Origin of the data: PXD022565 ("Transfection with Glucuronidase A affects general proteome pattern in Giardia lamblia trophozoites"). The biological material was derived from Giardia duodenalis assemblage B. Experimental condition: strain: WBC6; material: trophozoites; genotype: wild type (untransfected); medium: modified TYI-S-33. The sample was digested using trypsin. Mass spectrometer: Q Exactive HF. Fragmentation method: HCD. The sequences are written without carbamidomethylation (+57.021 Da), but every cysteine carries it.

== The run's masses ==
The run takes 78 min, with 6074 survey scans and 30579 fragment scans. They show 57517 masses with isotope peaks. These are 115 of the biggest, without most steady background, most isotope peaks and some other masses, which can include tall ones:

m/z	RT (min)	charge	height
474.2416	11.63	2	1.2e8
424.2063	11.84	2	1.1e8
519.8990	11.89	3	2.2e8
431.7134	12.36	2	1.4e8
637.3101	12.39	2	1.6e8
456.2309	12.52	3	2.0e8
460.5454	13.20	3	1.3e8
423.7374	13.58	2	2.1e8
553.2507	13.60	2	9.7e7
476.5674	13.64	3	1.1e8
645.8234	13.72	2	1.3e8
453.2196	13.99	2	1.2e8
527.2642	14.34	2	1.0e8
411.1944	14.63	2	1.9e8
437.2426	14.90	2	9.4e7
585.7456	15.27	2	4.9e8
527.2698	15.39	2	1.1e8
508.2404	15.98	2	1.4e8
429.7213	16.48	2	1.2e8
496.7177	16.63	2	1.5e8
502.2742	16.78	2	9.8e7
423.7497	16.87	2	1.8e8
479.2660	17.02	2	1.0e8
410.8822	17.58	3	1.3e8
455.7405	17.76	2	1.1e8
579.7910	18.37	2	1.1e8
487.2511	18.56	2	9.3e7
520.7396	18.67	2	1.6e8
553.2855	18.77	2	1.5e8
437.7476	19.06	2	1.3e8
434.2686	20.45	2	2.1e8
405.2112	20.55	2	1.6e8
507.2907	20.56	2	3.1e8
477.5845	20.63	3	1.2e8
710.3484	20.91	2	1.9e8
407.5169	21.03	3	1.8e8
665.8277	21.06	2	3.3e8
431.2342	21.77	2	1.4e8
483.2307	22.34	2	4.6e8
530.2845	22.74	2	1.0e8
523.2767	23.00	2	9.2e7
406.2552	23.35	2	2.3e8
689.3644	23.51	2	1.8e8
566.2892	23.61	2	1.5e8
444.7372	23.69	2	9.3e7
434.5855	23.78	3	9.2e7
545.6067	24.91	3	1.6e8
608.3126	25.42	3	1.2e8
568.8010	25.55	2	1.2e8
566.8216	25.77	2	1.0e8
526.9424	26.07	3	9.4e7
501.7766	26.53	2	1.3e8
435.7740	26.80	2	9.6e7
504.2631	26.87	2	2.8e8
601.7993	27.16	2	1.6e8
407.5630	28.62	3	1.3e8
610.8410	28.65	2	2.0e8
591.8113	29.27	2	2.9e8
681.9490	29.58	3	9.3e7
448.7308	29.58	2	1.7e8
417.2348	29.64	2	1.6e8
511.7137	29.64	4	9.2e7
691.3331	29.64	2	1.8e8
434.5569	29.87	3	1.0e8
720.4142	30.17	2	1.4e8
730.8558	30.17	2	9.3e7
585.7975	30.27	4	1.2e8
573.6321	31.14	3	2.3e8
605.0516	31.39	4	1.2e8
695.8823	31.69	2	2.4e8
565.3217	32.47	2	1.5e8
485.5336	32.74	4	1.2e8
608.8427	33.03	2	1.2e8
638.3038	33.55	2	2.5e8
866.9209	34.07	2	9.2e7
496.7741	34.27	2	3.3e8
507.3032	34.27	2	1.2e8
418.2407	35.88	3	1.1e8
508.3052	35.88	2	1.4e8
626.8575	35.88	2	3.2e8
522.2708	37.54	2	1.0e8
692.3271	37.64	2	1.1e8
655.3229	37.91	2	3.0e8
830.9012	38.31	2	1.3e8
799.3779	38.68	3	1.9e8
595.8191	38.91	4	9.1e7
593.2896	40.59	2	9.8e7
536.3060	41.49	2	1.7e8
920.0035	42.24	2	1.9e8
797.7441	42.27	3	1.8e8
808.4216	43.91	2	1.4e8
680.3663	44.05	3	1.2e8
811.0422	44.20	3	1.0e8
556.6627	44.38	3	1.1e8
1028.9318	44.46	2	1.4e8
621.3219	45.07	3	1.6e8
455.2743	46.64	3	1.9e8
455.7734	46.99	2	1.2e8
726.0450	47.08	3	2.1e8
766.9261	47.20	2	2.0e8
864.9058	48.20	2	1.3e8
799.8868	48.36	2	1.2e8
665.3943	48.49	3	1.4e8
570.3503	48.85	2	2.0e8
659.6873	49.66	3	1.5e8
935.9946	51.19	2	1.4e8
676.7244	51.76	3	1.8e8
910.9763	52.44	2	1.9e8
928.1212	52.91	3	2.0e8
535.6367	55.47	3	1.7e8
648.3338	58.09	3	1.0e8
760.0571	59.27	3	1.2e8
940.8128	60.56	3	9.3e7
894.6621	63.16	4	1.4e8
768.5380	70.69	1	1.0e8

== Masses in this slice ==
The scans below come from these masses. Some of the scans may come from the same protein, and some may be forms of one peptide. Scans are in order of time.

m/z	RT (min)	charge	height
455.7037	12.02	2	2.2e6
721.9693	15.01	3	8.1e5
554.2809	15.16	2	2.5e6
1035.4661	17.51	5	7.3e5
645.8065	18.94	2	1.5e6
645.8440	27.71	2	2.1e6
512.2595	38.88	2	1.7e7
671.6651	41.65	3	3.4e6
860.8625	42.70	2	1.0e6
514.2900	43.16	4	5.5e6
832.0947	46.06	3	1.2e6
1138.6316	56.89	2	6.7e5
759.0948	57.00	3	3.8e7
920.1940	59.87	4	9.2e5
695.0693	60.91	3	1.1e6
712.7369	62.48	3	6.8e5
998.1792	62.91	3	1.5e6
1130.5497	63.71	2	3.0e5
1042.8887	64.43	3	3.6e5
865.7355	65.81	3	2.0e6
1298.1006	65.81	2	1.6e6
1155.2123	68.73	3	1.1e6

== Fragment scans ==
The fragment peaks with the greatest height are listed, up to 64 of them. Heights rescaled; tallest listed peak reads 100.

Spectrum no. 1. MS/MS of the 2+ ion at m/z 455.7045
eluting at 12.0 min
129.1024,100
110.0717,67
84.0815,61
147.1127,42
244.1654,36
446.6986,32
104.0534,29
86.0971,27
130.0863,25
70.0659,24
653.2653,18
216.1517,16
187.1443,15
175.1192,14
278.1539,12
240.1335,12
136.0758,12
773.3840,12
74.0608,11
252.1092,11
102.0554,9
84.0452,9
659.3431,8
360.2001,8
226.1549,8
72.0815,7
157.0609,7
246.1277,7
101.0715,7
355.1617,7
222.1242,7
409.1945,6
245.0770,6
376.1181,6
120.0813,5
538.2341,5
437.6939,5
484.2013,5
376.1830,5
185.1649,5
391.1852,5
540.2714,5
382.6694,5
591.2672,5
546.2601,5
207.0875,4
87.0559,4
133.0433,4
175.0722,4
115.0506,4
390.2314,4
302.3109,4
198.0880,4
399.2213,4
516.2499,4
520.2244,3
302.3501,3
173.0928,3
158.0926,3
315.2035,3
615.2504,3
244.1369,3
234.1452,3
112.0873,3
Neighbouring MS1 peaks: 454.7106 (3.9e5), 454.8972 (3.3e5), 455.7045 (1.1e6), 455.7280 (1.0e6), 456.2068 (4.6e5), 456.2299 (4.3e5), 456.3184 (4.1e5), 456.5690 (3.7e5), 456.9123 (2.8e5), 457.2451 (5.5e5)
Interpreted peaks: y(1) = 147.1127 | y(2) = 278.1539 | y(3) = 409.1945 | y(4) = 538.2341 | y(5) = 653.2653 | y(6) 2+ = 391.1852 | y(1)-H2O = 129.1024 | y(1)-NH3 = 130.0863 | y(4)-H2O = 520.2244 | y(6)-NH3 2+ = 382.6694 | b(2)-H2O = 240.1335 | b(3)-H2O = 355.1617 | b(4)-H2O = 484.2013 | b(5)-H2O = 615.2504 | a(1) = 102.0554 | parent-H2O 2+ = 446.6986 | int DEM = 376.1181 | E-H2O immonium = 84.0452 | K-NH3 immonium = 84.0815 | M immonium = 104.0534
Likeliest peptide: EKDEMMK, 99%

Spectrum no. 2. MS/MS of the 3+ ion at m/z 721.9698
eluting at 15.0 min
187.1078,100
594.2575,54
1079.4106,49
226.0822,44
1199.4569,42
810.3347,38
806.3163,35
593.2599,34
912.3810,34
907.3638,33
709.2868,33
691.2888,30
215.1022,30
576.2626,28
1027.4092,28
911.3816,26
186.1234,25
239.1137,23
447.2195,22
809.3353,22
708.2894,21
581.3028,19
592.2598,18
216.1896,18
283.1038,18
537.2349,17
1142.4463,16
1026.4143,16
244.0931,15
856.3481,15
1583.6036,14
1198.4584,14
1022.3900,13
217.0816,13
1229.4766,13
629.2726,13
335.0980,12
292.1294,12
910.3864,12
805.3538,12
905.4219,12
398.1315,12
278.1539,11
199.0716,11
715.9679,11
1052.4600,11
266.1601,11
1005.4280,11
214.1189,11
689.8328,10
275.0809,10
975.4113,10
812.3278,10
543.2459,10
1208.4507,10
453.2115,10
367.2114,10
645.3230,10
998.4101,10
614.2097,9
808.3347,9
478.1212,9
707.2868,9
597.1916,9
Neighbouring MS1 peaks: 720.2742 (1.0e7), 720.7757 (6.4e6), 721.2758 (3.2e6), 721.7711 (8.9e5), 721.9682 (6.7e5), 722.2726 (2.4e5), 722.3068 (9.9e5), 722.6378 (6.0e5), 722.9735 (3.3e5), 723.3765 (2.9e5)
Interpreted peaks: y(4) = 447.2195 | y(5) = 576.2626 | y(6) = 691.2888 | y(7) = 806.3163 | y(8) = 907.3638 | y(9) = 1022.3900 | y(10) = 1079.4106 | y(11) = 1208.4507 | y(14) = 1583.6036 | y(15) 2+ = 856.3481 | y(17) 2+ = 975.4113 | b(2) = 215.1022 | b(4) = 453.2115 | b(5) = 581.3028 | b(9) 2+ = 543.2459 | b(11) 2+ = 629.2726 | a(2) = 187.1078 | parent-H2O 3+ = 715.9679 | int THK = 367.2114
Likeliest peptide: DVTHKPDYEGDTDDEGNEK, 99%

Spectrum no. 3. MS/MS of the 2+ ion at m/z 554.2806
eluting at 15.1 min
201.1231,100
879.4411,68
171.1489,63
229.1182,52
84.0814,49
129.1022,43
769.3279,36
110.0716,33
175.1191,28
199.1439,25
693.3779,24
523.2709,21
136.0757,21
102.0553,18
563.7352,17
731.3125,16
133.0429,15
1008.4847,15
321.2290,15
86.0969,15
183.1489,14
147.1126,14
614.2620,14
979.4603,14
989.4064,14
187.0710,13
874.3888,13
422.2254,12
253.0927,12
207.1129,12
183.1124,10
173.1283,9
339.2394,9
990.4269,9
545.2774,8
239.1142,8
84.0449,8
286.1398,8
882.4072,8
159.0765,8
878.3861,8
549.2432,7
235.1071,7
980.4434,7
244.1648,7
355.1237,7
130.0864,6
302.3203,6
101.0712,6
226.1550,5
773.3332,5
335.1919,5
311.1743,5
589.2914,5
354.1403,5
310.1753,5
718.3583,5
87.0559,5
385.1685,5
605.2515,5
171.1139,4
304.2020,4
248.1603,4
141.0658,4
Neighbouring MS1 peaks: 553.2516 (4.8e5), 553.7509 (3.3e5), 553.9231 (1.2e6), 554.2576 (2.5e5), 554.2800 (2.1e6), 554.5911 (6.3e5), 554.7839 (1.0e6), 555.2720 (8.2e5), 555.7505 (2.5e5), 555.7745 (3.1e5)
Interpreted peaks: y(1) = 147.1126 | y(2) = 248.1603 | y(3) = 335.1919 | y(4) = 422.2254 | y(5) = 523.2709 | y(7) = 693.3779 | y(9) = 879.4411 | y(10) = 1008.4847 | b(2) = 229.1182 | b(3) = 286.1398 | y(1)-H2O = 129.1022 | y(1)-NH3 = 130.0864 | a(2) = 201.1231 | parent-H2O 2+ = 545.2774 | E-H2O immonium = 84.0449 | K-NH3 immonium = 84.0814 | L/I immonium = 86.0969 | E immonium = 102.0553
Likeliest peptide: VEGEGLTSSTK, 99%
Likely co-fragmented peptide: VVAYTHDTSHNMER (3+), giving y(1) = 175.1191 | b(2) = 199.1439 | y(4) = 549.2432 | y(6) = 773.3332 | y(7) = 874.3888 | y(8) = 989.4064

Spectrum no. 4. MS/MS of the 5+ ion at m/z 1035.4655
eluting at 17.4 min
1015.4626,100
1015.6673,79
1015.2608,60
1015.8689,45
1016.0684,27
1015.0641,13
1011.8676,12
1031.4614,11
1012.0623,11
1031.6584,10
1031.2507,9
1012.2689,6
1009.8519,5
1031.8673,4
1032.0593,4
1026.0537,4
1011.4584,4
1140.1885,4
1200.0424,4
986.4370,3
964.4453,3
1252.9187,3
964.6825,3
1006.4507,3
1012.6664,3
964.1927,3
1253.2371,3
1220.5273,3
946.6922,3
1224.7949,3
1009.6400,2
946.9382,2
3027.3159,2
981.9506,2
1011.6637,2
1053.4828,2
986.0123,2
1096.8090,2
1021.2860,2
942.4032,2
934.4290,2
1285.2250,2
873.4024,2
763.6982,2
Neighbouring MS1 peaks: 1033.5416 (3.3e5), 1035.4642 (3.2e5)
Interpreted peaks: no ion series assigned
Likeliest peptide: none found

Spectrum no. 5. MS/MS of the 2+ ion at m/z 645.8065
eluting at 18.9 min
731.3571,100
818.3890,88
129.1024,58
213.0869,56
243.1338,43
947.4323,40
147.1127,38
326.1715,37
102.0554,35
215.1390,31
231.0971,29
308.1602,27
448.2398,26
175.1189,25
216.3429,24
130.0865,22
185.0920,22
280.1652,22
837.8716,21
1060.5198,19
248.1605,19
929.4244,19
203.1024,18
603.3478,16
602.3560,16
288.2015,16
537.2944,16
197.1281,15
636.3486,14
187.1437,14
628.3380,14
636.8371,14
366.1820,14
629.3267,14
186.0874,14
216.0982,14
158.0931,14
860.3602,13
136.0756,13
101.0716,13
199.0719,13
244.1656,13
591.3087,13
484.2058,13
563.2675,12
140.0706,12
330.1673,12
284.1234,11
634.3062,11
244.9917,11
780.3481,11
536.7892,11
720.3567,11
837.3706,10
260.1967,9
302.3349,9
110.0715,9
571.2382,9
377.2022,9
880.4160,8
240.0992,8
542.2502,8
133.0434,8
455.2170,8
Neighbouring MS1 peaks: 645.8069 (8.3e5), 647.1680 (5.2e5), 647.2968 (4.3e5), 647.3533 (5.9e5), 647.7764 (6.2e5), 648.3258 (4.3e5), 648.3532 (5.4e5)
Interpreted peaks: y(1) = 147.1127 | y(2) = 248.1605 | y(3) = 377.2022 | y(4) = 448.2398 | y(5) = 563.2675 | y(6) = 634.3062 | y(7) = 731.3571 | y(7) 2+ = 366.1820 | y(8) = 818.3890 | y(9) = 947.4323 | y(10) = 1060.5198 | b(2) = 231.0971 | y(1)-H2O = 129.1024 | y(1)-NH3 = 130.0865 | y(9)-H2O = 929.4244 | b(2)-H2O = 213.0869 | b(3)-H2O = 326.1715 | b(4)-H2O = 455.2170 | b(5)-H2O = 542.2502 | a(1) = 102.0554 | a(2) = 203.1024 | int SP = 185.0920 | int TL-CO = 187.1437 | int TL-H2O = 197.1281 | int TL = 215.1390 | int LE = 243.1338 | int PAD = 284.1234 | int LES = 330.1673 | int PADAE = 484.2058
Likeliest peptide: ETLESPADAETK, 99%

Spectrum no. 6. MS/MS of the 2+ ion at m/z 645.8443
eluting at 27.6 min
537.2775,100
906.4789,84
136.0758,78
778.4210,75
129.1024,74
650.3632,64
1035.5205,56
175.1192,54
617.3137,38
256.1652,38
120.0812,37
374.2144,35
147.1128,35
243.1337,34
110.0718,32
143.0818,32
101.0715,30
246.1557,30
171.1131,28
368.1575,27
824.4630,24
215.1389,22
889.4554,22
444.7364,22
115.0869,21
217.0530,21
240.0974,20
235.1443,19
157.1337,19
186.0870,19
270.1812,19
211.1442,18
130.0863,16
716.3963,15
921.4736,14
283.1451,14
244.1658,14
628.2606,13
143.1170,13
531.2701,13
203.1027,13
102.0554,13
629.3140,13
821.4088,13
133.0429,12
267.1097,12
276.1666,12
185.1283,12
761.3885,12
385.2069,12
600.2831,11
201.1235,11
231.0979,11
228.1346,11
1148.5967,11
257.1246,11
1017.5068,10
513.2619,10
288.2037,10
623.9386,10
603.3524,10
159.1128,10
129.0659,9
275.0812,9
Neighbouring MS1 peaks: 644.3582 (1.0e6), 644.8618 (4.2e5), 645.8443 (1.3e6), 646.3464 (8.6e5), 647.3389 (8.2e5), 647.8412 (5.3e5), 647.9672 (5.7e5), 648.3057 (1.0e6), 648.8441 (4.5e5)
Interpreted peaks: y(1) = 175.1192 | y(2) = 246.1557 | y(3) = 374.2144 | y(4) = 537.2775 | y(5) = 650.3632 | y(6) = 778.4210 | y(7) = 906.4789 | y(8) = 1035.5205 | y(9) = 1148.5967 | b(2) = 143.0818 | b(3) = 256.1652 | b(4) = 385.2069 | b(5) = 513.2619 | y(6)-NH3 = 761.3885 | y(7)-NH3 = 889.4554 | y(8)-H2O = 1017.5068 | a(2) = 115.0869 | int AL-CO = 157.1337 | int AL = 185.1283 | int LE-CO = 215.1389 | int LE = 243.1337 | int QQ = 257.1246 | Q immonium = 101.0715 | E immonium = 102.0554 | Y immonium = 136.0758
Likeliest peptide: AALEQQIYQAR, 99%
From: RIB43A family/ coiled-coil protein (QR46_1151, A0A132NXQ9)

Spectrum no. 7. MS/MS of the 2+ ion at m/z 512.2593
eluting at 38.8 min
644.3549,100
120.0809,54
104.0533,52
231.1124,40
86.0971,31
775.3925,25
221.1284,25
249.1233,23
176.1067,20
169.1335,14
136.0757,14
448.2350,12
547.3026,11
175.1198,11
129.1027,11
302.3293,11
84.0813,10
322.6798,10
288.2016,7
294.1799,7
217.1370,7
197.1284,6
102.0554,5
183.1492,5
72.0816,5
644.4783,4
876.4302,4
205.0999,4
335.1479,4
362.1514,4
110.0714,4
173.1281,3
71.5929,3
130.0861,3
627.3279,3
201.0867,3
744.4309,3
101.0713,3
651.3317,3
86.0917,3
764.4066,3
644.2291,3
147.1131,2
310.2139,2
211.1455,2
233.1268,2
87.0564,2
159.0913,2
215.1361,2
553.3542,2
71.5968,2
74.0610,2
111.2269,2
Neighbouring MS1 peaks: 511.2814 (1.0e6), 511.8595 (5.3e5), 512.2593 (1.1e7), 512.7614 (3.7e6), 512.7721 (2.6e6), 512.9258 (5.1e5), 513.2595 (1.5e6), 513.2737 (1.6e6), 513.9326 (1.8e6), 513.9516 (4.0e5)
Interpreted peaks: y(1) = 175.1198 | y(2) = 335.1479 | y(3) = 448.2350 | y(4) = 547.3026 | y(5) = 644.3549 | y(5) 2+ = 322.6798 | y(6) = 775.3925 | y(7) = 876.4302 | b(2) = 249.1233 | y(5)-NH3 = 627.3279 | b(2)-H2O = 231.1124 | b(3)-H2O = 362.1514 | a(2) = 221.1284 | int PV-CO = 169.1335 | int PV = 197.1284 | int PVL = 310.2139 | V immonium = 72.0816 | T immonium = 74.0610 | L/I immonium = 86.0971 | M immonium = 104.0533 | F immonium = 120.0809
Likeliest peptide: FTMPVLCR, 99%

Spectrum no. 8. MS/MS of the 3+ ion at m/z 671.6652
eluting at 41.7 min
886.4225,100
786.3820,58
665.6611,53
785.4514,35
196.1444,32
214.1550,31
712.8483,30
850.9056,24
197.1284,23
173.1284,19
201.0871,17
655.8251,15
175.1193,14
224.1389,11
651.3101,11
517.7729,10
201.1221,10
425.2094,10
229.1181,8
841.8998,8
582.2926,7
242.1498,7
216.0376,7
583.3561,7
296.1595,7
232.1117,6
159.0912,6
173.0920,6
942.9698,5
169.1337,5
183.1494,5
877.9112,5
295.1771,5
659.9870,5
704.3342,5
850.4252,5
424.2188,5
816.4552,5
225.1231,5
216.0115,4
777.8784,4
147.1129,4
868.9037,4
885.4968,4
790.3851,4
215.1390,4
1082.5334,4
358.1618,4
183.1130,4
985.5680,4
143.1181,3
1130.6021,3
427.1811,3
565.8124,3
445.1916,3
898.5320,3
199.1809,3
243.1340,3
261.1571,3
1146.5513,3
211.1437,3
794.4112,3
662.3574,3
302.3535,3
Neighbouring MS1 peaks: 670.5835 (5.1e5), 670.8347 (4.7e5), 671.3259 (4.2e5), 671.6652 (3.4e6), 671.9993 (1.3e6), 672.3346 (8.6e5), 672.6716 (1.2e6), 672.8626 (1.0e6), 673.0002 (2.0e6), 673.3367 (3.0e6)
Interpreted peaks: y(1) = 175.1193 | y(3) = 425.2094 | y(5) = 651.3101 | y(8) 2+ = 517.7729 | y(9) 2+ = 582.2926 | y(10) 2+ = 655.8251 | y(11) 2+ = 712.8483 | y(12) 2+ = 786.3820 | y(13) 2+ = 850.9056 | y(14) 2+ = 886.4225 | y(15) 2+ = 942.9698 | b(2) = 242.1498 | y(6)-NH3 = 790.3851 | y(9)-NH3 = 1146.5513 | y(11)-NH3 2+ = 704.3342 | y(12)-NH3 2+ = 777.8784 | y(13)-H2O 2+ = 841.8998 | y(14)-NH3 2+ = 877.9112 | b(2)-H2O = 224.1389 | b(2)-NH3 = 225.1231 | b(3)-H2O = 295.1771 | b(3)-NH3 = 296.1595 | b(4)-H2O = 424.2188 | a(2) = 214.1550 | parent-H2O 3+ = 665.6611 | int AE-CO = 173.0920 | int AE = 201.0871
Likeliest peptide: QIAEFNFENIRPEYSR, 99%
From: RIB43A family/ coiled-coil protein (QR46_1151, A0A132NXQ9)
Likely co-fragmented peptide: LDESLPALDTLR (2+), giving b(2) = 229.1181 | b(3) = 358.1618 | b(4) = 445.1916 | y(7) = 785.4514 | y(8) = 898.5320 | y(9) = 985.5680

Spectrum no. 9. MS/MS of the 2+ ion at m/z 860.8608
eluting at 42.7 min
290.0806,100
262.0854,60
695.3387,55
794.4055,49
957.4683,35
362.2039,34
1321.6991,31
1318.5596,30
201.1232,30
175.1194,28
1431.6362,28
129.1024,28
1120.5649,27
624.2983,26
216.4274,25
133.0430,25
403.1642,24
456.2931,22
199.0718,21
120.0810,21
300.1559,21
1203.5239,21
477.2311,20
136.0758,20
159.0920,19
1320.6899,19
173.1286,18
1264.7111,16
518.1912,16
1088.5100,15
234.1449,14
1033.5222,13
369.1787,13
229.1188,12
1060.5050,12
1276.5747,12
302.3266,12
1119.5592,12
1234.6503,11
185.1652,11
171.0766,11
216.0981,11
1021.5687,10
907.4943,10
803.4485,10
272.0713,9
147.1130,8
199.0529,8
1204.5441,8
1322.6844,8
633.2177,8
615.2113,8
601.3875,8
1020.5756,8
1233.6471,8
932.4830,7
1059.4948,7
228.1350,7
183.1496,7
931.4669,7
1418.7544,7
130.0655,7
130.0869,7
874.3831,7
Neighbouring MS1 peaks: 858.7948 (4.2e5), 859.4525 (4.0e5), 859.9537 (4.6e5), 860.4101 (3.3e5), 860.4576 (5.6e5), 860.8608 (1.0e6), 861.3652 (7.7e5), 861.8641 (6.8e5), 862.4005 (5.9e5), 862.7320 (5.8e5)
Interpreted peaks: y(1) = 147.1130 | y(2) = 234.1449 | y(4) = 362.2039 | y(5) = 477.2311 | y(6) = 624.2983 | y(7) = 695.3387 | y(8) = 794.4055 | y(9) = 957.4683 | y(10) = 1088.5100 | y(12) = 1318.5596 | y(13) = 1431.6362 | b(2) = 290.0806 | b(3) = 403.1642 | b(4) = 518.1912 | b(5) = 633.2177 | y(1)-H2O = 129.1024 | y(1)-NH3 = 130.0869 | b(2)-H2O = 272.0713 | b(5)-H2O = 615.2113 | a(1) = 133.0430 | a(2) = 262.0854 | int LD-CO = 201.1232 | int GAS = 216.0981 | int LD = 229.1188 | F immonium = 120.0810 | Y immonium = 136.0758
Likeliest peptide: CELDDMYVAFDGASK, 99%

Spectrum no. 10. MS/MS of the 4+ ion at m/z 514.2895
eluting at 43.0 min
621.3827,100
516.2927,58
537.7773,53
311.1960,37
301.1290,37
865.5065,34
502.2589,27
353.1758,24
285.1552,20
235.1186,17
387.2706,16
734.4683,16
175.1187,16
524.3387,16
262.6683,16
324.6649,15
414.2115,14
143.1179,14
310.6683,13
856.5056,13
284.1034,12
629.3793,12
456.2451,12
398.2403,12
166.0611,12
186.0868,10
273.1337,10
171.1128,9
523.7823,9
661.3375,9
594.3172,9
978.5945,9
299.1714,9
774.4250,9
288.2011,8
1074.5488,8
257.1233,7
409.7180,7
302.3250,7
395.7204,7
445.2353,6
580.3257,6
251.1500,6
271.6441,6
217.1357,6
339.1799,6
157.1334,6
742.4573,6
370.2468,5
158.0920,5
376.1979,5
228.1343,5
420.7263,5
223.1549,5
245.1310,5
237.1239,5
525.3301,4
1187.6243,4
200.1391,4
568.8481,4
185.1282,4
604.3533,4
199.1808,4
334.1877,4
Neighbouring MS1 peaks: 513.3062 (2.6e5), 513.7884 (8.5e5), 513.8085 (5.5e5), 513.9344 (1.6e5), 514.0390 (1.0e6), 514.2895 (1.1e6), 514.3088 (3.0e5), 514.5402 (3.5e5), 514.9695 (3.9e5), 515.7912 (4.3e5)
Interpreted peaks: y(1) = 175.1187 | b(5) = 525.3301 | y(1)-NH3 = 158.0920 | b(6)-H2O = 621.3827
Likeliest peptide: IVQALNSGQVAVDLSGVVER, 25%; alternatively AKHIWAAIYQEAREVLR, 5%
From: Uncharacterized protein (QR46_3854, A0A132NQ98), if the peptide is right

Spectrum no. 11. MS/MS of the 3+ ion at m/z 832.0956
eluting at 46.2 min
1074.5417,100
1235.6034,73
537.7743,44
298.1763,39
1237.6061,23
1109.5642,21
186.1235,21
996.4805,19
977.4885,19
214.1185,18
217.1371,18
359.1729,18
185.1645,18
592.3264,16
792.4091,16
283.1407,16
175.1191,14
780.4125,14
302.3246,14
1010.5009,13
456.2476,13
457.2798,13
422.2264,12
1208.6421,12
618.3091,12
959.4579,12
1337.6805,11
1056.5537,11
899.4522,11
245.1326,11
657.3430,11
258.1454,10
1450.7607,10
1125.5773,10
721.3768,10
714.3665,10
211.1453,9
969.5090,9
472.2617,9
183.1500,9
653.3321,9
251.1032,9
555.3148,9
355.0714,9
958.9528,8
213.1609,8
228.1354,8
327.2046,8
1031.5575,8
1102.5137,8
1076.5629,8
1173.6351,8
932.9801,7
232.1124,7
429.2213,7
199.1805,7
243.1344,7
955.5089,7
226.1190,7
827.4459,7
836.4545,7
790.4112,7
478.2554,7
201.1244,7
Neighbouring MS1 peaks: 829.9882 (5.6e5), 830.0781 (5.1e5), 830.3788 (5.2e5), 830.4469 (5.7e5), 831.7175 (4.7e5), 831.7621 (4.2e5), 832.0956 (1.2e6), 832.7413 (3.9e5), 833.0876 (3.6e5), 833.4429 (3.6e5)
Interpreted peaks: y(4) = 422.2264 | y(6) = 592.3264 | y(7) = 721.3768 | y(8) = 792.4091 | y(10) = 977.4885 | y(11) = 1074.5417 | y(11) 2+ = 537.7743 | y(12) = 1237.6061 | b(2) = 245.1326 | b(3) = 359.1729 | b(4) = 472.2617 | b(6) = 657.3430 | b(7) = 714.3665 | b(8) = 827.4459 | b(9) = 955.5089 | b(11)-H2O = 1125.5773 | a(2) = 217.1371 | int PGQ = 283.1407
Likeliest peptide: MINIGQGIQSTLYPGQAEGITSSK via the M+1 peak, 99%

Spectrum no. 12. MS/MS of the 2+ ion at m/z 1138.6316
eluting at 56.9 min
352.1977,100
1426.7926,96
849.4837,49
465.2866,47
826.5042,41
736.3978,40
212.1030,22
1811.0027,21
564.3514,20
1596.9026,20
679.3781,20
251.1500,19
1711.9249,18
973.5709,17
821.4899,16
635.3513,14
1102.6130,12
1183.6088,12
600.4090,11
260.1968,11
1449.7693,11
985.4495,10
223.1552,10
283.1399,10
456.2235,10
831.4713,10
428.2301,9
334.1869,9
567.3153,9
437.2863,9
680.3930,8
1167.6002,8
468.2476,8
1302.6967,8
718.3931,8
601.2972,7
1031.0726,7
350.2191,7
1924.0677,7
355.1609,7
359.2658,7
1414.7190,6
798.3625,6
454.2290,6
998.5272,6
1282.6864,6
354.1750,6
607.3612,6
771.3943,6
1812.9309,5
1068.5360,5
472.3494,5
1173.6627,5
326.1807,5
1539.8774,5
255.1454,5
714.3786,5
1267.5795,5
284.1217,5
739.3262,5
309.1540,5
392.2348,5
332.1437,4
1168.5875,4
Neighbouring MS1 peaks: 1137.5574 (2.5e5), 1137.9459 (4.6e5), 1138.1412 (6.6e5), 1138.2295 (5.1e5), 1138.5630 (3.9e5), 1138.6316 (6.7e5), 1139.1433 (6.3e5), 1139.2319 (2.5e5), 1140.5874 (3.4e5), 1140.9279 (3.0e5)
Interpreted peaks: y(2) = 260.1968 | y(3) = 359.2658 | y(4) = 472.3494 | y(6) = 600.4090 | y(8) = 826.5042 | y(9) = 973.5709 | y(10) = 1102.6130 | y(13) = 1426.7926 | y(14) = 1539.8774 | y(15) = 1596.9026 | y(16) = 1711.9249 | y(17) = 1811.0027 | y(18) = 1924.0677 | y(19) 2+ = 1031.0726 | b(3) = 352.1977 | b(4) = 465.2866 | b(5) = 564.3514 | b(6) = 679.3781 | b(7) = 736.3978 | b(8) = 849.4837 | b(11) = 1173.6627 | b(12) = 1302.6967 | b(13) = 1449.7693 | b(3)-H2O = 334.1869 | b(7)-H2O = 718.3931 | b(8)-H2O = 831.4713 | a(4) = 437.2863 | a(8) = 821.4899 | int PN = 212.1030 | int IH-CO = 223.1552 | int IH = 251.1500 | int PEG = 284.1217 | int HIV = 350.2191 | int PEGA = 355.1609 | int PNIE = 454.2290 | int PEGAL = 468.2476 | int PEGALV = 567.3153 | int PNIEF = 601.2972
Likeliest peptide: TIHIVDGLPNIEFPEGALVLK via the M+1 peak, 90%

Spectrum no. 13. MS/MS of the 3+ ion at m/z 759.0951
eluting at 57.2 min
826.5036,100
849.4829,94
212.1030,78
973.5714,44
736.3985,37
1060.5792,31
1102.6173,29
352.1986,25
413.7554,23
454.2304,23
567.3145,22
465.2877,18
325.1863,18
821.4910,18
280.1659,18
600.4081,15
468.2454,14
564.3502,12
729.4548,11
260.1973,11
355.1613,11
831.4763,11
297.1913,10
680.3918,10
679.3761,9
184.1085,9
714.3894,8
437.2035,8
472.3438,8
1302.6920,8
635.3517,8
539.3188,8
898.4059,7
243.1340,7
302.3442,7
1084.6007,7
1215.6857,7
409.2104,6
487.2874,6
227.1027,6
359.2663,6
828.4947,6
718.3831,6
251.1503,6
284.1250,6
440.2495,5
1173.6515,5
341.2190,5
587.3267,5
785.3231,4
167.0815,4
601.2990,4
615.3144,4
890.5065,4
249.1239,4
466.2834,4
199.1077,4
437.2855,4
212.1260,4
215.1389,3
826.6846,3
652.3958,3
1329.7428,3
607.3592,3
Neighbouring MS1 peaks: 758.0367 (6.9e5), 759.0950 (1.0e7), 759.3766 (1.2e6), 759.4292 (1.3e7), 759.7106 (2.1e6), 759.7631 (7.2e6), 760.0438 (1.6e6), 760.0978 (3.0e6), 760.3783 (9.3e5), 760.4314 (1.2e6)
Interpreted peaks: y(2) = 260.1973 | y(3) = 359.2663 | y(4) = 472.3438 | y(6) = 600.4081 | y(7) = 729.4548 | y(8) = 826.5036 | y(8) 2+ = 413.7554 | y(9) = 973.5714 | y(9) 2+ = 487.2874 | y(10) = 1102.6173 | y(11) = 1215.6857 | y(12) = 1329.7428 | b(2) = 215.1389 | b(3) = 352.1986 | b(4) = 465.2877 | b(5) = 564.3502 | b(6) = 679.3761 | b(7) = 736.3985 | b(8) = 849.4829 | b(10) = 1060.5792 | b(11) = 1173.6515 | b(12) = 1302.6920 | y(10)-H2O = 1084.6007 | b(7)-H2O = 718.3831 | b(8)-H2O = 831.4763 | a(4) = 437.2855 | a(8) = 821.4910 | int PN-CO = 184.1085 | int PE-CO = 199.1077 | int PN = 212.1030 | int PE = 227.1027 | int IE = 243.1340 | int IH = 251.1503 | int PEG = 284.1250 | int LPN = 325.1863 | int GALV = 341.2190 | int PEGA = 355.1613 | int PNIE = 454.2304 | int PEGAL = 468.2454 | int PEGALV = 567.3145 | int PNIEF = 601.2990
Likeliest peptide: TIHIVDGLPNIEFPEGALVLK, 99%

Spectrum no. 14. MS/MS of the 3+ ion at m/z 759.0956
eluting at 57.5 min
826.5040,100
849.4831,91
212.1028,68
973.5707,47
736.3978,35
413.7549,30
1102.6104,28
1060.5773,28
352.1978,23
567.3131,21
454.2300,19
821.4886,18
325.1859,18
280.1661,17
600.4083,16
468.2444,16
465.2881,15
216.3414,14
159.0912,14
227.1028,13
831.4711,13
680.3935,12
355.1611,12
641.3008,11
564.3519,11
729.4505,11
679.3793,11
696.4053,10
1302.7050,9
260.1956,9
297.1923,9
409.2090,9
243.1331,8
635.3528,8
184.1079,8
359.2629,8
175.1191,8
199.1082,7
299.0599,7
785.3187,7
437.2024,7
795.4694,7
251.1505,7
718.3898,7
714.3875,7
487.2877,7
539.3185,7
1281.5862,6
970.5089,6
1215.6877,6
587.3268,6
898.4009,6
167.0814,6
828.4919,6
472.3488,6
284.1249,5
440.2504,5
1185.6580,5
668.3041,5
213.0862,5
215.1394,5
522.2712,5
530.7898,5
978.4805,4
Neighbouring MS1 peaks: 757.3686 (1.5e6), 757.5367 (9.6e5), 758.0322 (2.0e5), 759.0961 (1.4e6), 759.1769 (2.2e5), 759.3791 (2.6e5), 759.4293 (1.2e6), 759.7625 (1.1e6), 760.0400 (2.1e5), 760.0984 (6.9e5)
The same precursor as scan 13 and at about the same time. The peaks in common include that scan's y(6), y(7), y(8), y(8) 2+, y(9), y(9) 2+, y(10) and y(11).
Interpreted peaks: y(2) = 260.1956 | y(3) = 359.2629 | y(4) = 472.3488 | y(6) = 600.4083 | y(7) = 729.4505 | y(8) = 826.5040 | y(8) 2+ = 413.7549 | y(9) = 973.5707 | y(9) 2+ = 487.2877 | y(10) = 1102.6104 | y(11) = 1215.6877 | b(2) = 215.1394 | b(3) = 352.1978 | b(4) = 465.2881 | b(5) = 564.3519 | b(6) = 679.3793 | b(7) = 736.3978 | b(8) = 849.4831 | b(10) = 1060.5773 | b(10) 2+ = 530.7898 | b(11) 2+ = 587.3268 | b(12) = 1302.7050 | b(7)-H2O = 718.3898 | b(8)-H2O = 831.4711 | b(10)-NH3 2+ = 522.2712 | a(8) = 821.4886 | int PN-CO = 184.1079 | int PE-CO = 199.1082 | int PN = 212.1028 | int PE = 227.1028 | int IE = 243.1331 | int IH = 251.1505 | int PEG = 284.1249 | int LPN = 325.1859 | int PEGA = 355.1611 | int PNIE = 454.2300 | int PEGAL = 468.2444 | int PEGALV = 567.3131
Likeliest peptide: TIHIVDGLPNIEFPEGALVLK, 99%

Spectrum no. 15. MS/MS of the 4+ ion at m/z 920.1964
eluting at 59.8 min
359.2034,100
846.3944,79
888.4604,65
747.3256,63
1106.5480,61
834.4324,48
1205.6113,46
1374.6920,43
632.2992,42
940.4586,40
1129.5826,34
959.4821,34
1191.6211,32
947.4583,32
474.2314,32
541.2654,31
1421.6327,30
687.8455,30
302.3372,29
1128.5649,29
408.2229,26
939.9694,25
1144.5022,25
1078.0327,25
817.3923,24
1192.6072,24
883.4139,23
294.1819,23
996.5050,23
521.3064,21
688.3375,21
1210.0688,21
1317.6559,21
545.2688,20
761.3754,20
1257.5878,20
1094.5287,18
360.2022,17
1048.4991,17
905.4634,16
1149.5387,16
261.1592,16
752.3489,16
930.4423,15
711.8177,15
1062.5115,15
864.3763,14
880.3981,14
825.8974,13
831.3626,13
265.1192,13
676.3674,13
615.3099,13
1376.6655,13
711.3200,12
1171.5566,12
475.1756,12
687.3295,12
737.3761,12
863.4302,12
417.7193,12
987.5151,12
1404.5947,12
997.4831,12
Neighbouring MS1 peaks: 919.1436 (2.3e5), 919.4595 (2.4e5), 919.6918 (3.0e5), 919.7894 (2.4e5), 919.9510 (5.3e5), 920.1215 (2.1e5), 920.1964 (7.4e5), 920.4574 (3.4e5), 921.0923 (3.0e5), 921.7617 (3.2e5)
Interpreted peaks: y(2) = 294.1819 | y(3) = 408.2229 | y(4) = 521.3064 | y(4) 2+ = 261.1592 | y(6) = 737.3761 | y(7) = 834.4324 | y(7) 2+ = 417.7193 | y(8) = 905.4634 | y(10) = 1149.5387 | y(12) = 1374.6920 | y(12) 2+ = 687.8455 | y(13) 2+ = 761.3754 | y(14) 2+ = 825.8974 | y(15) 2+ = 883.4139 | y(16) 2+ = 939.9694 | y(17) 2+ = 996.5050 | y(18) 2+ = 1078.0327 | y(19) 2+ = 1128.5649 | y(20) 2+ = 1210.0688 | y(27) 3+ = 1094.5287 | y(30) 3+ = 1171.5566 | b(10) = 1144.5022 | b(11) = 1257.5878 | y(8)-NH3 = 888.4604 | y(14)-NH3 2+ = 817.3923 | y(17)-H2O 2+ = 987.5151 | b(13)-H2O 2+ = 752.3489 | int IYTY = 541.2654
Likeliest peptide: YGSSPWEHVTIYTYLLDEFPKDEAPTDINFK via the M+2 peak, 99%

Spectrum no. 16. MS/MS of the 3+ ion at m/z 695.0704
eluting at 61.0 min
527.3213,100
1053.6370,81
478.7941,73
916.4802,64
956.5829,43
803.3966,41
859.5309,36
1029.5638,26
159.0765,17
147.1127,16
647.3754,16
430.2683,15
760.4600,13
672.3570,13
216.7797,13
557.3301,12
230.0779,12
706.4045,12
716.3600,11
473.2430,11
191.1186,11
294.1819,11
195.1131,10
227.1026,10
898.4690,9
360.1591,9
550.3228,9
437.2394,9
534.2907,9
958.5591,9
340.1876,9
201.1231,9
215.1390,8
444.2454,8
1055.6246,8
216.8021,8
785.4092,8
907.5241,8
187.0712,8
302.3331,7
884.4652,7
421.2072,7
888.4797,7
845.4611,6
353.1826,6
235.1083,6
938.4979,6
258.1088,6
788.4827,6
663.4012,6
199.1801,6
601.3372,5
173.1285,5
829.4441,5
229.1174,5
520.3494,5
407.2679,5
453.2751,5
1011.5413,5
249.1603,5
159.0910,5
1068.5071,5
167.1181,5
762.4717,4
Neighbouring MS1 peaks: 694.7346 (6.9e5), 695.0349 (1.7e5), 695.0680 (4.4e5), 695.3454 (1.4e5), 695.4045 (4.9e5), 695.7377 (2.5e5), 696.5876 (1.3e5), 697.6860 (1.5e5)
Interpreted peaks: y(1) = 147.1127 | y(2) = 294.1819 | y(3) = 407.2679 | y(4) = 520.3494 | y(6) = 762.4717 | y(7) = 859.5309 | y(7) 2+ = 430.2683 | y(8) = 956.5829 | y(8) 2+ = 478.7941 | y(9) = 1053.6370 | y(9) 2+ = 527.3213 | b(2) = 201.1231 | b(4) = 444.2454 | b(5) = 557.3301 | b(6) = 672.3570 | b(7) = 803.3966 | b(8) = 916.4802 | b(9) = 1029.5638 | b(8)-H2O = 898.4690 | a(2) = 173.1285 | int PP-CO = 167.1181 | int PP = 195.1131 | int PE = 227.1026 | int LD = 229.1174 | int PEI = 340.1876 | int LDM = 360.1591 | int PPPE = 421.2072 | int PPEI = 437.2394 | int LDML = 473.2430 | int PPPEI = 534.2907 | int PPEII = 550.3228 | int PPPEII = 647.3754
Likeliest peptide: LSDKLDMLIPPPEIILFK via the M+1 peak, 98%
From: RNA helicase (QR46_4624, A0A132NN31)

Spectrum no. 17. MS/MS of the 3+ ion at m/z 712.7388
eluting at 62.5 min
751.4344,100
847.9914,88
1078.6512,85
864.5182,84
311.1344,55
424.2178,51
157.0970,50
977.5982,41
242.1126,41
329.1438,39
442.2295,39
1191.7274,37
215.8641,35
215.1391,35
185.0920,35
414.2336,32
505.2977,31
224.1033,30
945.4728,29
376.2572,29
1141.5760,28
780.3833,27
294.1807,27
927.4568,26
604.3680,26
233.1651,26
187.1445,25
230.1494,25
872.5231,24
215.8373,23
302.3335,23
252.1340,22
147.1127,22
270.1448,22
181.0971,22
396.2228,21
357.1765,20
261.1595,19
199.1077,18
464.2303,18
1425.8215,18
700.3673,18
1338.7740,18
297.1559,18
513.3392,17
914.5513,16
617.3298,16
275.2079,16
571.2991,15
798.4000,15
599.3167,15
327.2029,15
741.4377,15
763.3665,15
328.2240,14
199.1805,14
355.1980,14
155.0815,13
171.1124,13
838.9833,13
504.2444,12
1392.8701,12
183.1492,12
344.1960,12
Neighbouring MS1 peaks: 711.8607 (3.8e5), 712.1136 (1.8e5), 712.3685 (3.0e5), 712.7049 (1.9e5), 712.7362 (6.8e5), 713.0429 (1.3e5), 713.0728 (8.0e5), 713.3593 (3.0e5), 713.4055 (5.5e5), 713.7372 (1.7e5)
Interpreted peaks: y(1) = 147.1127 | y(2) = 275.2079 | y(3) = 376.2572 | y(4) = 505.2977 | y(5) = 604.3680 | y(6) = 751.4344 | y(7) = 864.5182 | y(8) = 977.5982 | y(9) = 1078.6512 | y(10) = 1191.7274 | y(12) = 1425.8215 | y(15) 2+ = 847.9914 | b(2) = 185.0920 | b(3) = 242.1126 | b(4) = 329.1438 | b(5) = 442.2295 | b(9) = 798.4000 | b(10) = 945.4728 | y(15)-H2O 2+ = 838.9833 | b(3)-H2O = 224.1033 | b(4)-H2O = 311.1344 | b(5)-H2O = 424.2178 | b(9)-H2O = 780.3833 | b(10)-H2O = 927.4568 | b(12)-H2O = 1141.5760 | a(2) = 157.0970 | a(5) = 414.2336 | int PG = 155.0815 | int PT-CO = 171.1124 | int PT-H2O = 181.0971 | int LT-CO = 187.1445 | int PT = 199.1077 | int LT = 215.1391 | int TK = 230.1494 | int FL-CO = 233.1651 | int PTA-H2O = 252.1340 | int FL = 261.1595 | int PTA = 270.1448 | int LTL = 328.2240 | int PGSI = 355.1980 | int PTAS = 357.1765 | int PTASF = 504.2444 | int PTASFL = 617.3298
Likeliest peptide: SPGSIPTASFLTLIFVETKK, 98%
From: RNA helicase (QR46_4624, A0A132NN31)

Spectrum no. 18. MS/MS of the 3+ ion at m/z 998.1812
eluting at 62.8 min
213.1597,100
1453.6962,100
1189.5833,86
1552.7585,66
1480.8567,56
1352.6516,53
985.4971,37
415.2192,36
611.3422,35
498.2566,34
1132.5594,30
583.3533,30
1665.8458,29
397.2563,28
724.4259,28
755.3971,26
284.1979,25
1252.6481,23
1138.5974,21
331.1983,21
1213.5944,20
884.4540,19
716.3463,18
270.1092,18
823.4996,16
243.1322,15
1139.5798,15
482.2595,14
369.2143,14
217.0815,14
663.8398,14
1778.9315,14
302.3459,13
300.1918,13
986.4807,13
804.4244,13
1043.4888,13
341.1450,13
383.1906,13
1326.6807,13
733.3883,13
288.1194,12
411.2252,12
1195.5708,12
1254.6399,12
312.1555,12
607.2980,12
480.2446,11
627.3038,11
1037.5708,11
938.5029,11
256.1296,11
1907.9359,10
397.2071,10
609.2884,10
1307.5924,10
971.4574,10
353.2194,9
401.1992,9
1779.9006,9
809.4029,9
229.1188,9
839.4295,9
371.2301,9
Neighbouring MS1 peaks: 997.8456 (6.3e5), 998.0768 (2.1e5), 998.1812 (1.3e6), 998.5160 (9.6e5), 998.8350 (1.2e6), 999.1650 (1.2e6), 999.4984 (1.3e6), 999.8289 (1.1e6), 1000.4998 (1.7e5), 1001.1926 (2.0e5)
Interpreted peaks: y(3) = 397.2563 | y(5) = 583.3533 | y(7) = 755.3971 | y(8) = 884.4540 | y(9) = 985.4971 | y(10) = 1132.5594 | y(11) = 1189.5833 | y(12) = 1352.6516 | y(13) = 1453.6962 | y(14) = 1552.7585 | y(15) = 1665.8458 | y(16) = 1778.9315 | y(21) 2+ = 1138.5974 | b(2) = 213.1597 | b(3) = 284.1979 | b(4) = 371.2301 | b(7) = 716.3463 | b(10) = 971.4574 | b(12) = 1213.5944 | b(13) = 1326.6807 | b(4)-H2O = 353.2194 | b(5)-H2O = 482.2595 | b(12)-H2O = 1195.5708 | int SE = 217.0815 | int LE = 243.1322 | int PSA = 256.1296 | int ASE-H2O = 270.1092 | int ASE = 288.1194 | int PSAL = 369.2143 | int PSALE = 498.2566 | int PSALEL = 611.3422
Likeliest peptide: LVASESEPSALELLVTYGFTEGDSVHIK via the M+1 peak, 99%

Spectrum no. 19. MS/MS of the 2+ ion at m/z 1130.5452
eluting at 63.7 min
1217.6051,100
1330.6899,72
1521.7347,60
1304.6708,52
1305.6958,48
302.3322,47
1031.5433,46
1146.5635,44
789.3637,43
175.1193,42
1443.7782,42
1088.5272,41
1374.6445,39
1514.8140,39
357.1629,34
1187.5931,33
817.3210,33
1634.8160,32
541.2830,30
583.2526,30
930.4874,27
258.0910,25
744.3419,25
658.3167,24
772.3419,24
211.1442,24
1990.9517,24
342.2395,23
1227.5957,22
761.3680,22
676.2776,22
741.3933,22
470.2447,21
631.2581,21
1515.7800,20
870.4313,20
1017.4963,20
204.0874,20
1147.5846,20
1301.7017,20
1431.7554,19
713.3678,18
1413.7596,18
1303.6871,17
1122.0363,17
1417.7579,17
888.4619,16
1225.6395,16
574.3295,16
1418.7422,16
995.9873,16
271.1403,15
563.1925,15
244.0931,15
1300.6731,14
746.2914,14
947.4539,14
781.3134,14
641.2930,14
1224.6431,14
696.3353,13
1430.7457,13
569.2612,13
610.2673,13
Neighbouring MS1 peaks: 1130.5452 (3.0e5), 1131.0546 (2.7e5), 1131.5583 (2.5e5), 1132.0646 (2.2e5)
Interpreted peaks: y(1) = 175.1193 | y(6) = 574.3295 | y(10) = 930.4874 | y(11) = 1031.5433 | y(12) = 1146.5635 | y(13) = 1217.6051 | y(14) = 1330.6899 | y(15) = 1443.7782 | y(16) = 1514.8140 | b(7) = 746.2914 | b(8) = 817.3210 | parent-NH3 2+ = 1122.0363
Likeliest peptide: DDTGDELALLADTGAEVASGALR, 90%

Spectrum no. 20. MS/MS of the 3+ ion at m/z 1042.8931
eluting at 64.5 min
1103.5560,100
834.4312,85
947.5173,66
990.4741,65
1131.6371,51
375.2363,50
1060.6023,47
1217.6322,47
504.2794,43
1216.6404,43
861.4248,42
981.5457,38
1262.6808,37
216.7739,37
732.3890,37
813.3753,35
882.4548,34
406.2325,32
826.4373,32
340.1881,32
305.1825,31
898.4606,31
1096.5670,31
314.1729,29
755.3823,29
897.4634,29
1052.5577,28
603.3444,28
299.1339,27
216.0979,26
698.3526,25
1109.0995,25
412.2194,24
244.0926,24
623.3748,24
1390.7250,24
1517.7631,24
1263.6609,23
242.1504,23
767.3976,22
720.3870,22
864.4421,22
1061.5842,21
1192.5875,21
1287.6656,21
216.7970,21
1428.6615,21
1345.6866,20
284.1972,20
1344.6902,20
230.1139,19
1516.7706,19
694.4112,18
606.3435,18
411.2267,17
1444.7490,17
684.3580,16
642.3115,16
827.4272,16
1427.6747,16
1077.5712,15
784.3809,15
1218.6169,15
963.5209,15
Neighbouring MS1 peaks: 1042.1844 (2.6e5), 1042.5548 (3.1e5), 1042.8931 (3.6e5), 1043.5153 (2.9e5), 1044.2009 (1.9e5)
Interpreted peaks: y(3) = 305.1825 | y(4) = 406.2325 | y(6) = 606.3435 | y(7) = 720.3870 | y(8) = 834.4312 | y(9) = 947.5173 | y(10) = 1060.6023 | y(11) = 1131.6371 | y(12) = 1262.6808 | y(13) = 1390.7250 | b(3) = 284.1972 | b(6) = 623.3748 | b(7) = 694.4112 | b(10) = 981.5457 | b(11) = 1096.5670 | b(10)-H2O = 963.5209 | int LEA = 314.1729 | int PLE = 340.1881 | int APLE = 411.2267
Likeliest peptide: VLAPLEAGMVDPNGVSALQMALLNNSLTSAK via the M+2 peak, 80%; alternatively VLAPLEAGMVDPN[Deamidated]GVSALQMALLNNSLTSAK via the M+1 peak, 10%

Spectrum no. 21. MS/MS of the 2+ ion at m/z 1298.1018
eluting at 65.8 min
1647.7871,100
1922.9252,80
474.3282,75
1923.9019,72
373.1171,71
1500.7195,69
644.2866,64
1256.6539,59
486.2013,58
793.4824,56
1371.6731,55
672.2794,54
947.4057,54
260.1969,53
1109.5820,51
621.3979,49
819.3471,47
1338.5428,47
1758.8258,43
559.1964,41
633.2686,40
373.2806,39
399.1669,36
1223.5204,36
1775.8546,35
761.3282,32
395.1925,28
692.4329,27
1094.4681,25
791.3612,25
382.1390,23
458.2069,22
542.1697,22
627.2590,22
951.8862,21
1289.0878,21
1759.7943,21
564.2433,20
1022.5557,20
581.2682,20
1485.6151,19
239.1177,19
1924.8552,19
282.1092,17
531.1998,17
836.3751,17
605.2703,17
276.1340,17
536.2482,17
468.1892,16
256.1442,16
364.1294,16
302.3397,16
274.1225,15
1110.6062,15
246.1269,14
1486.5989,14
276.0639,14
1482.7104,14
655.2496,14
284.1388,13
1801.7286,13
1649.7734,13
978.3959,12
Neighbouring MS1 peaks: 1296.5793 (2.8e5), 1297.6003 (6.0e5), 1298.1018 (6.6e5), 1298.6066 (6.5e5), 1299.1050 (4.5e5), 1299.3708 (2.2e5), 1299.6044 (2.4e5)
Interpreted peaks: y(2) = 260.1969 | y(3) = 373.2806 | y(4) = 474.3282 | y(5) = 621.3979 | y(6) = 692.4329 | y(7) = 793.4824 | y(9) = 1022.5557 | y(10) = 1109.5820 | y(11) = 1256.6539 | y(12) = 1371.6731 | y(13) = 1500.7195 | y(14) = 1647.7871 | y(15) = 1775.8546 | y(16) = 1922.9252 | b(2) = 284.1388 | b(3) = 399.1669 | b(4) = 559.1964 | b(5) = 672.2794 | b(6) = 819.3471 | b(7) = 947.4057 | b(8) = 1094.4681 | b(9) = 1223.5204 | b(10) = 1338.5428 | b(11) = 1485.6151 | b(14) = 1801.7286 | y(13)-H2O = 1482.7104 | y(15)-NH3 = 1758.8258 | a(2) = 256.1442 | a(4) = 531.1998 | a(5) = 644.2866 | parent-NH3 2+ = 1289.0878 | int CI-CO = 246.1269 | int CI = 274.1225 | int DC = 276.0639 | int FQ = 276.1340 | int PDC = 373.1171 | int PDCI = 486.2013 | int PDCIF = 633.2686 | int PDCIFQ = 761.3282
Likeliest peptide: WPDCIFQFEDFSNDTAFTLLK via the M+1 peak, 95%

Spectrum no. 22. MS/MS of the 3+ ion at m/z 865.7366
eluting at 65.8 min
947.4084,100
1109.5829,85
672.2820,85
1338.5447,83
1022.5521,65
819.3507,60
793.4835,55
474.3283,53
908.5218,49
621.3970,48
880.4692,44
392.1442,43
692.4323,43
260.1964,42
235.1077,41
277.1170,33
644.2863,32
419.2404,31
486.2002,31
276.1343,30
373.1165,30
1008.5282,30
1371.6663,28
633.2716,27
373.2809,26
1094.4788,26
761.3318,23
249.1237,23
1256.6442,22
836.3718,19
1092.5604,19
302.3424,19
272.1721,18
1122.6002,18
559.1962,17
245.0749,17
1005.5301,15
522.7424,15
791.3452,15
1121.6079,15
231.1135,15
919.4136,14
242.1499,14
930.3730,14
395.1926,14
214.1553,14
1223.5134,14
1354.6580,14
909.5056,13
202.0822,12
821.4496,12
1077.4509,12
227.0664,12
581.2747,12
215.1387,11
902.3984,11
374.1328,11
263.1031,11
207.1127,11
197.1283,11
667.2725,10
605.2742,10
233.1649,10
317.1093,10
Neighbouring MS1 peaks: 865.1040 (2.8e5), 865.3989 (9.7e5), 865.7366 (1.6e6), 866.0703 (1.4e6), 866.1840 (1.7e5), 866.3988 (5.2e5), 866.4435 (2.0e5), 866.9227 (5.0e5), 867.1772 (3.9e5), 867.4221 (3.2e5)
Interpreted peaks: y(2) = 260.1964 | y(3) = 373.2809 | y(4) = 474.3283 | y(5) = 621.3970 | y(6) = 692.4323 | y(7) = 793.4835 | y(9) = 1022.5521 | y(10) = 1109.5829 | y(11) = 1256.6442 | y(12) = 1371.6663 | b(4) = 559.1962 | b(5) = 672.2820 | b(6) = 819.3507 | b(7) = 947.4084 | b(8) = 1094.4788 | b(9) = 1223.5134 | b(10) = 1338.5447 | y(9)-NH3 = 1005.5301 | y(10)-NH3 = 1092.5604 | y(12)-NH3 = 1354.6580 | b(7)-NH3 = 930.3730 | b(8)-NH3 = 1077.4509 | a(5) = 644.2863 | a(7) = 919.4136 | int TL-H2O = 197.1283 | int SN = 202.0822 | int FS-CO = 207.1127 | int TL = 215.1387 | int ED-H2O = 227.0664 | int FT-H2O = 231.1135 | int FS = 235.1077 | int ED = 245.0749 | int FT = 249.1237 | int DF = 263.1031 | int FQ = 276.1343 | int FE = 277.1170 | int SND = 317.1093 | int PDC = 373.1165 | int FED-H2O = 374.1328 | int FED = 392.1442 | int PDCI = 486.2002 | int PDCIF = 633.2716 | int PDCIFQ = 761.3318
Likeliest peptide: WPDCIFQFEDFSNDTAFTLLK via the M+1 peak, 98%

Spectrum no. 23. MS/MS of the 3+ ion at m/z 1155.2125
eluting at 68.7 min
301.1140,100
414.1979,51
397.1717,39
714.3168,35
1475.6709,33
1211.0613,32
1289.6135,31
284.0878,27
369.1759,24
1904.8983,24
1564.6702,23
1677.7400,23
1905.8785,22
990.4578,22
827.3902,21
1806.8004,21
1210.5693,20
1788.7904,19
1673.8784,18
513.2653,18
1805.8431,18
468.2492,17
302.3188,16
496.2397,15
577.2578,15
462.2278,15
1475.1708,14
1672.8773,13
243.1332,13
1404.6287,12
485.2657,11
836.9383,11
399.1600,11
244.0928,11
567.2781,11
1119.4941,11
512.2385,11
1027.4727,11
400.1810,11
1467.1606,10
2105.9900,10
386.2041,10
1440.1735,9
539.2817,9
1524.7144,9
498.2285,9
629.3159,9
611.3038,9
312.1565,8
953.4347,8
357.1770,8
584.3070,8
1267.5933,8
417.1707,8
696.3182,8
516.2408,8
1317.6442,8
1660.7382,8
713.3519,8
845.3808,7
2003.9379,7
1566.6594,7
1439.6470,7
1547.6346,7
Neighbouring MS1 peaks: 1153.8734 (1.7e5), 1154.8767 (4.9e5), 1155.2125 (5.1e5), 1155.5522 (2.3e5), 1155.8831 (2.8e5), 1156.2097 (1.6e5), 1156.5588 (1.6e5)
Interpreted peaks: y(4) = 462.2278 | y(5) = 577.2578 | y(6) = 714.3168 | y(7) = 827.3902 | y(8) = 990.4578 | y(9) = 1119.4941 | y(11) = 1289.6135 | y(12) = 1404.6287 | y(13) = 1564.6702 | y(14) = 1677.7400 | y(15) = 1805.8431 | y(16) = 1904.8983 | y(17) = 2003.9379 | y(20) 2+ = 1210.5693 | y(22) 2+ = 1317.6442 | y(24) 2+ = 1439.6470 | y(25) 2+ = 1475.1708 | y(26) 2+ = 1524.7144 | b(3) = 301.1140 | b(4) = 414.1979 | b(5) = 513.2653 | b(6) = 584.3070 | b(7) = 713.3519 | y(13)-NH3 = 1547.6346 | y(14)-NH3 = 1660.7382 | y(15)-NH3 = 1788.7904 | b(3)-NH3 = 284.0878 | b(4)-NH3 = 397.1717 | b(5)-NH3 = 496.2397 | b(6)-NH3 = 567.2781 | b(7)-NH3 = 696.3182 | a(4) = 386.2041 | int EL = 243.1332 | int NE = 244.0928 | int NEL = 357.1770 | int DTIW = 516.2408 | y(20) 2+ 13C = 1211.0613 | y(25) 2+ 13C = 1475.6709
Likeliest peptide: GNELVAEDTIWETVVQLCDGLEYLHDNSNK via the M+2 peak, 55%; alternatively GNELVAEDTIWETVVQ[Deamidated]LCDGLEYLHDNSNK via the M+1 peak, 45%

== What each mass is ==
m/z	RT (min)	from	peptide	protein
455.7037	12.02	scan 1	EKDEMMK	-
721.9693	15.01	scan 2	DVTHKPDYEGDTDDEGNEK	-
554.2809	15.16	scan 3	VEGEGLTSSTK	-
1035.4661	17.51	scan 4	not assigned	-
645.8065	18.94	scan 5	ETLESPADAETK	-
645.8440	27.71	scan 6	AALEQQIYQAR	RIB43A family/ coiled-coil protein (A0A132NXQ9)
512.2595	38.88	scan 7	FTMPVLCR	-
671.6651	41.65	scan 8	QIAEFNFENIRPEYSR	RIB43A family/ coiled-coil protein (A0A132NXQ9)
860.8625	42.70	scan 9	CELDDMYVAFDGASK	-
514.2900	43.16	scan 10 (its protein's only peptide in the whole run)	IVQALNSGQVAVDLSGVVER (only a guess)	Uncharacterized protein (A0A132NQ98), if the peptide is right (rests on one peptide)
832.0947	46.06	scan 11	MINIGQGIQSTLYPGQAEGITSSK via the M+1 peak	-
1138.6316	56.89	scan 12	TIHIVDGLPNIEFPEGALVLK via the M+1 peak	-
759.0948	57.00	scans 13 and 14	TIHIVDGLPNIEFPEGALVLK	-
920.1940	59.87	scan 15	YGSSPWEHVTIYTYLLDEFPKDEAPTDINFK via the M+2 peak	-
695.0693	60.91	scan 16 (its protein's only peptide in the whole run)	LSDKLDMLIPPPEIILFK via the M+1 peak	RNA helicase (A0A132NN31) (rests on one peptide)
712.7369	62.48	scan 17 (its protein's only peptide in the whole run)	SPGSIPTASFLTLIFVETKK	RNA helicase (A0A132NN31) (rests on one peptide)
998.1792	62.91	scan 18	LVASESEPSALELLVTYGFTEGDSVHIK via the M+1 peak	-
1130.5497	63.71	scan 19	DDTGDELALLADTGAEVASGALR	-
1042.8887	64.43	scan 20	VLAPLEAGMVDPNGVSALQMALLNNSLTSAK via the M+2 peak (uncertain)	-
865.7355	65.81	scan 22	WPDCIFQFEDFSNDTAFTLLK via the M+1 peak	-
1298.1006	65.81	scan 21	WPDCIFQFEDFSNDTAFTLLK via the M+1 peak	-
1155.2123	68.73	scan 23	GNELVAEDTIWETVVQLCDGLEYLHDNSNK via the M+2 peak (uncertain)	-

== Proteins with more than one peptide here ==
- Scans 6 and 8: 2 peptides of RIB43A family/ coiled-coil protein (QR46_1151, A0A132NXQ9). These scans cover residues 99-114 and 190-200 of its 398 residues.
- Scans 16 and 17: 2 peptides of RNA helicase (QR46_4624, A0A132NN31). These scans cover residues 112-129 and 440-459 of its 658 residues.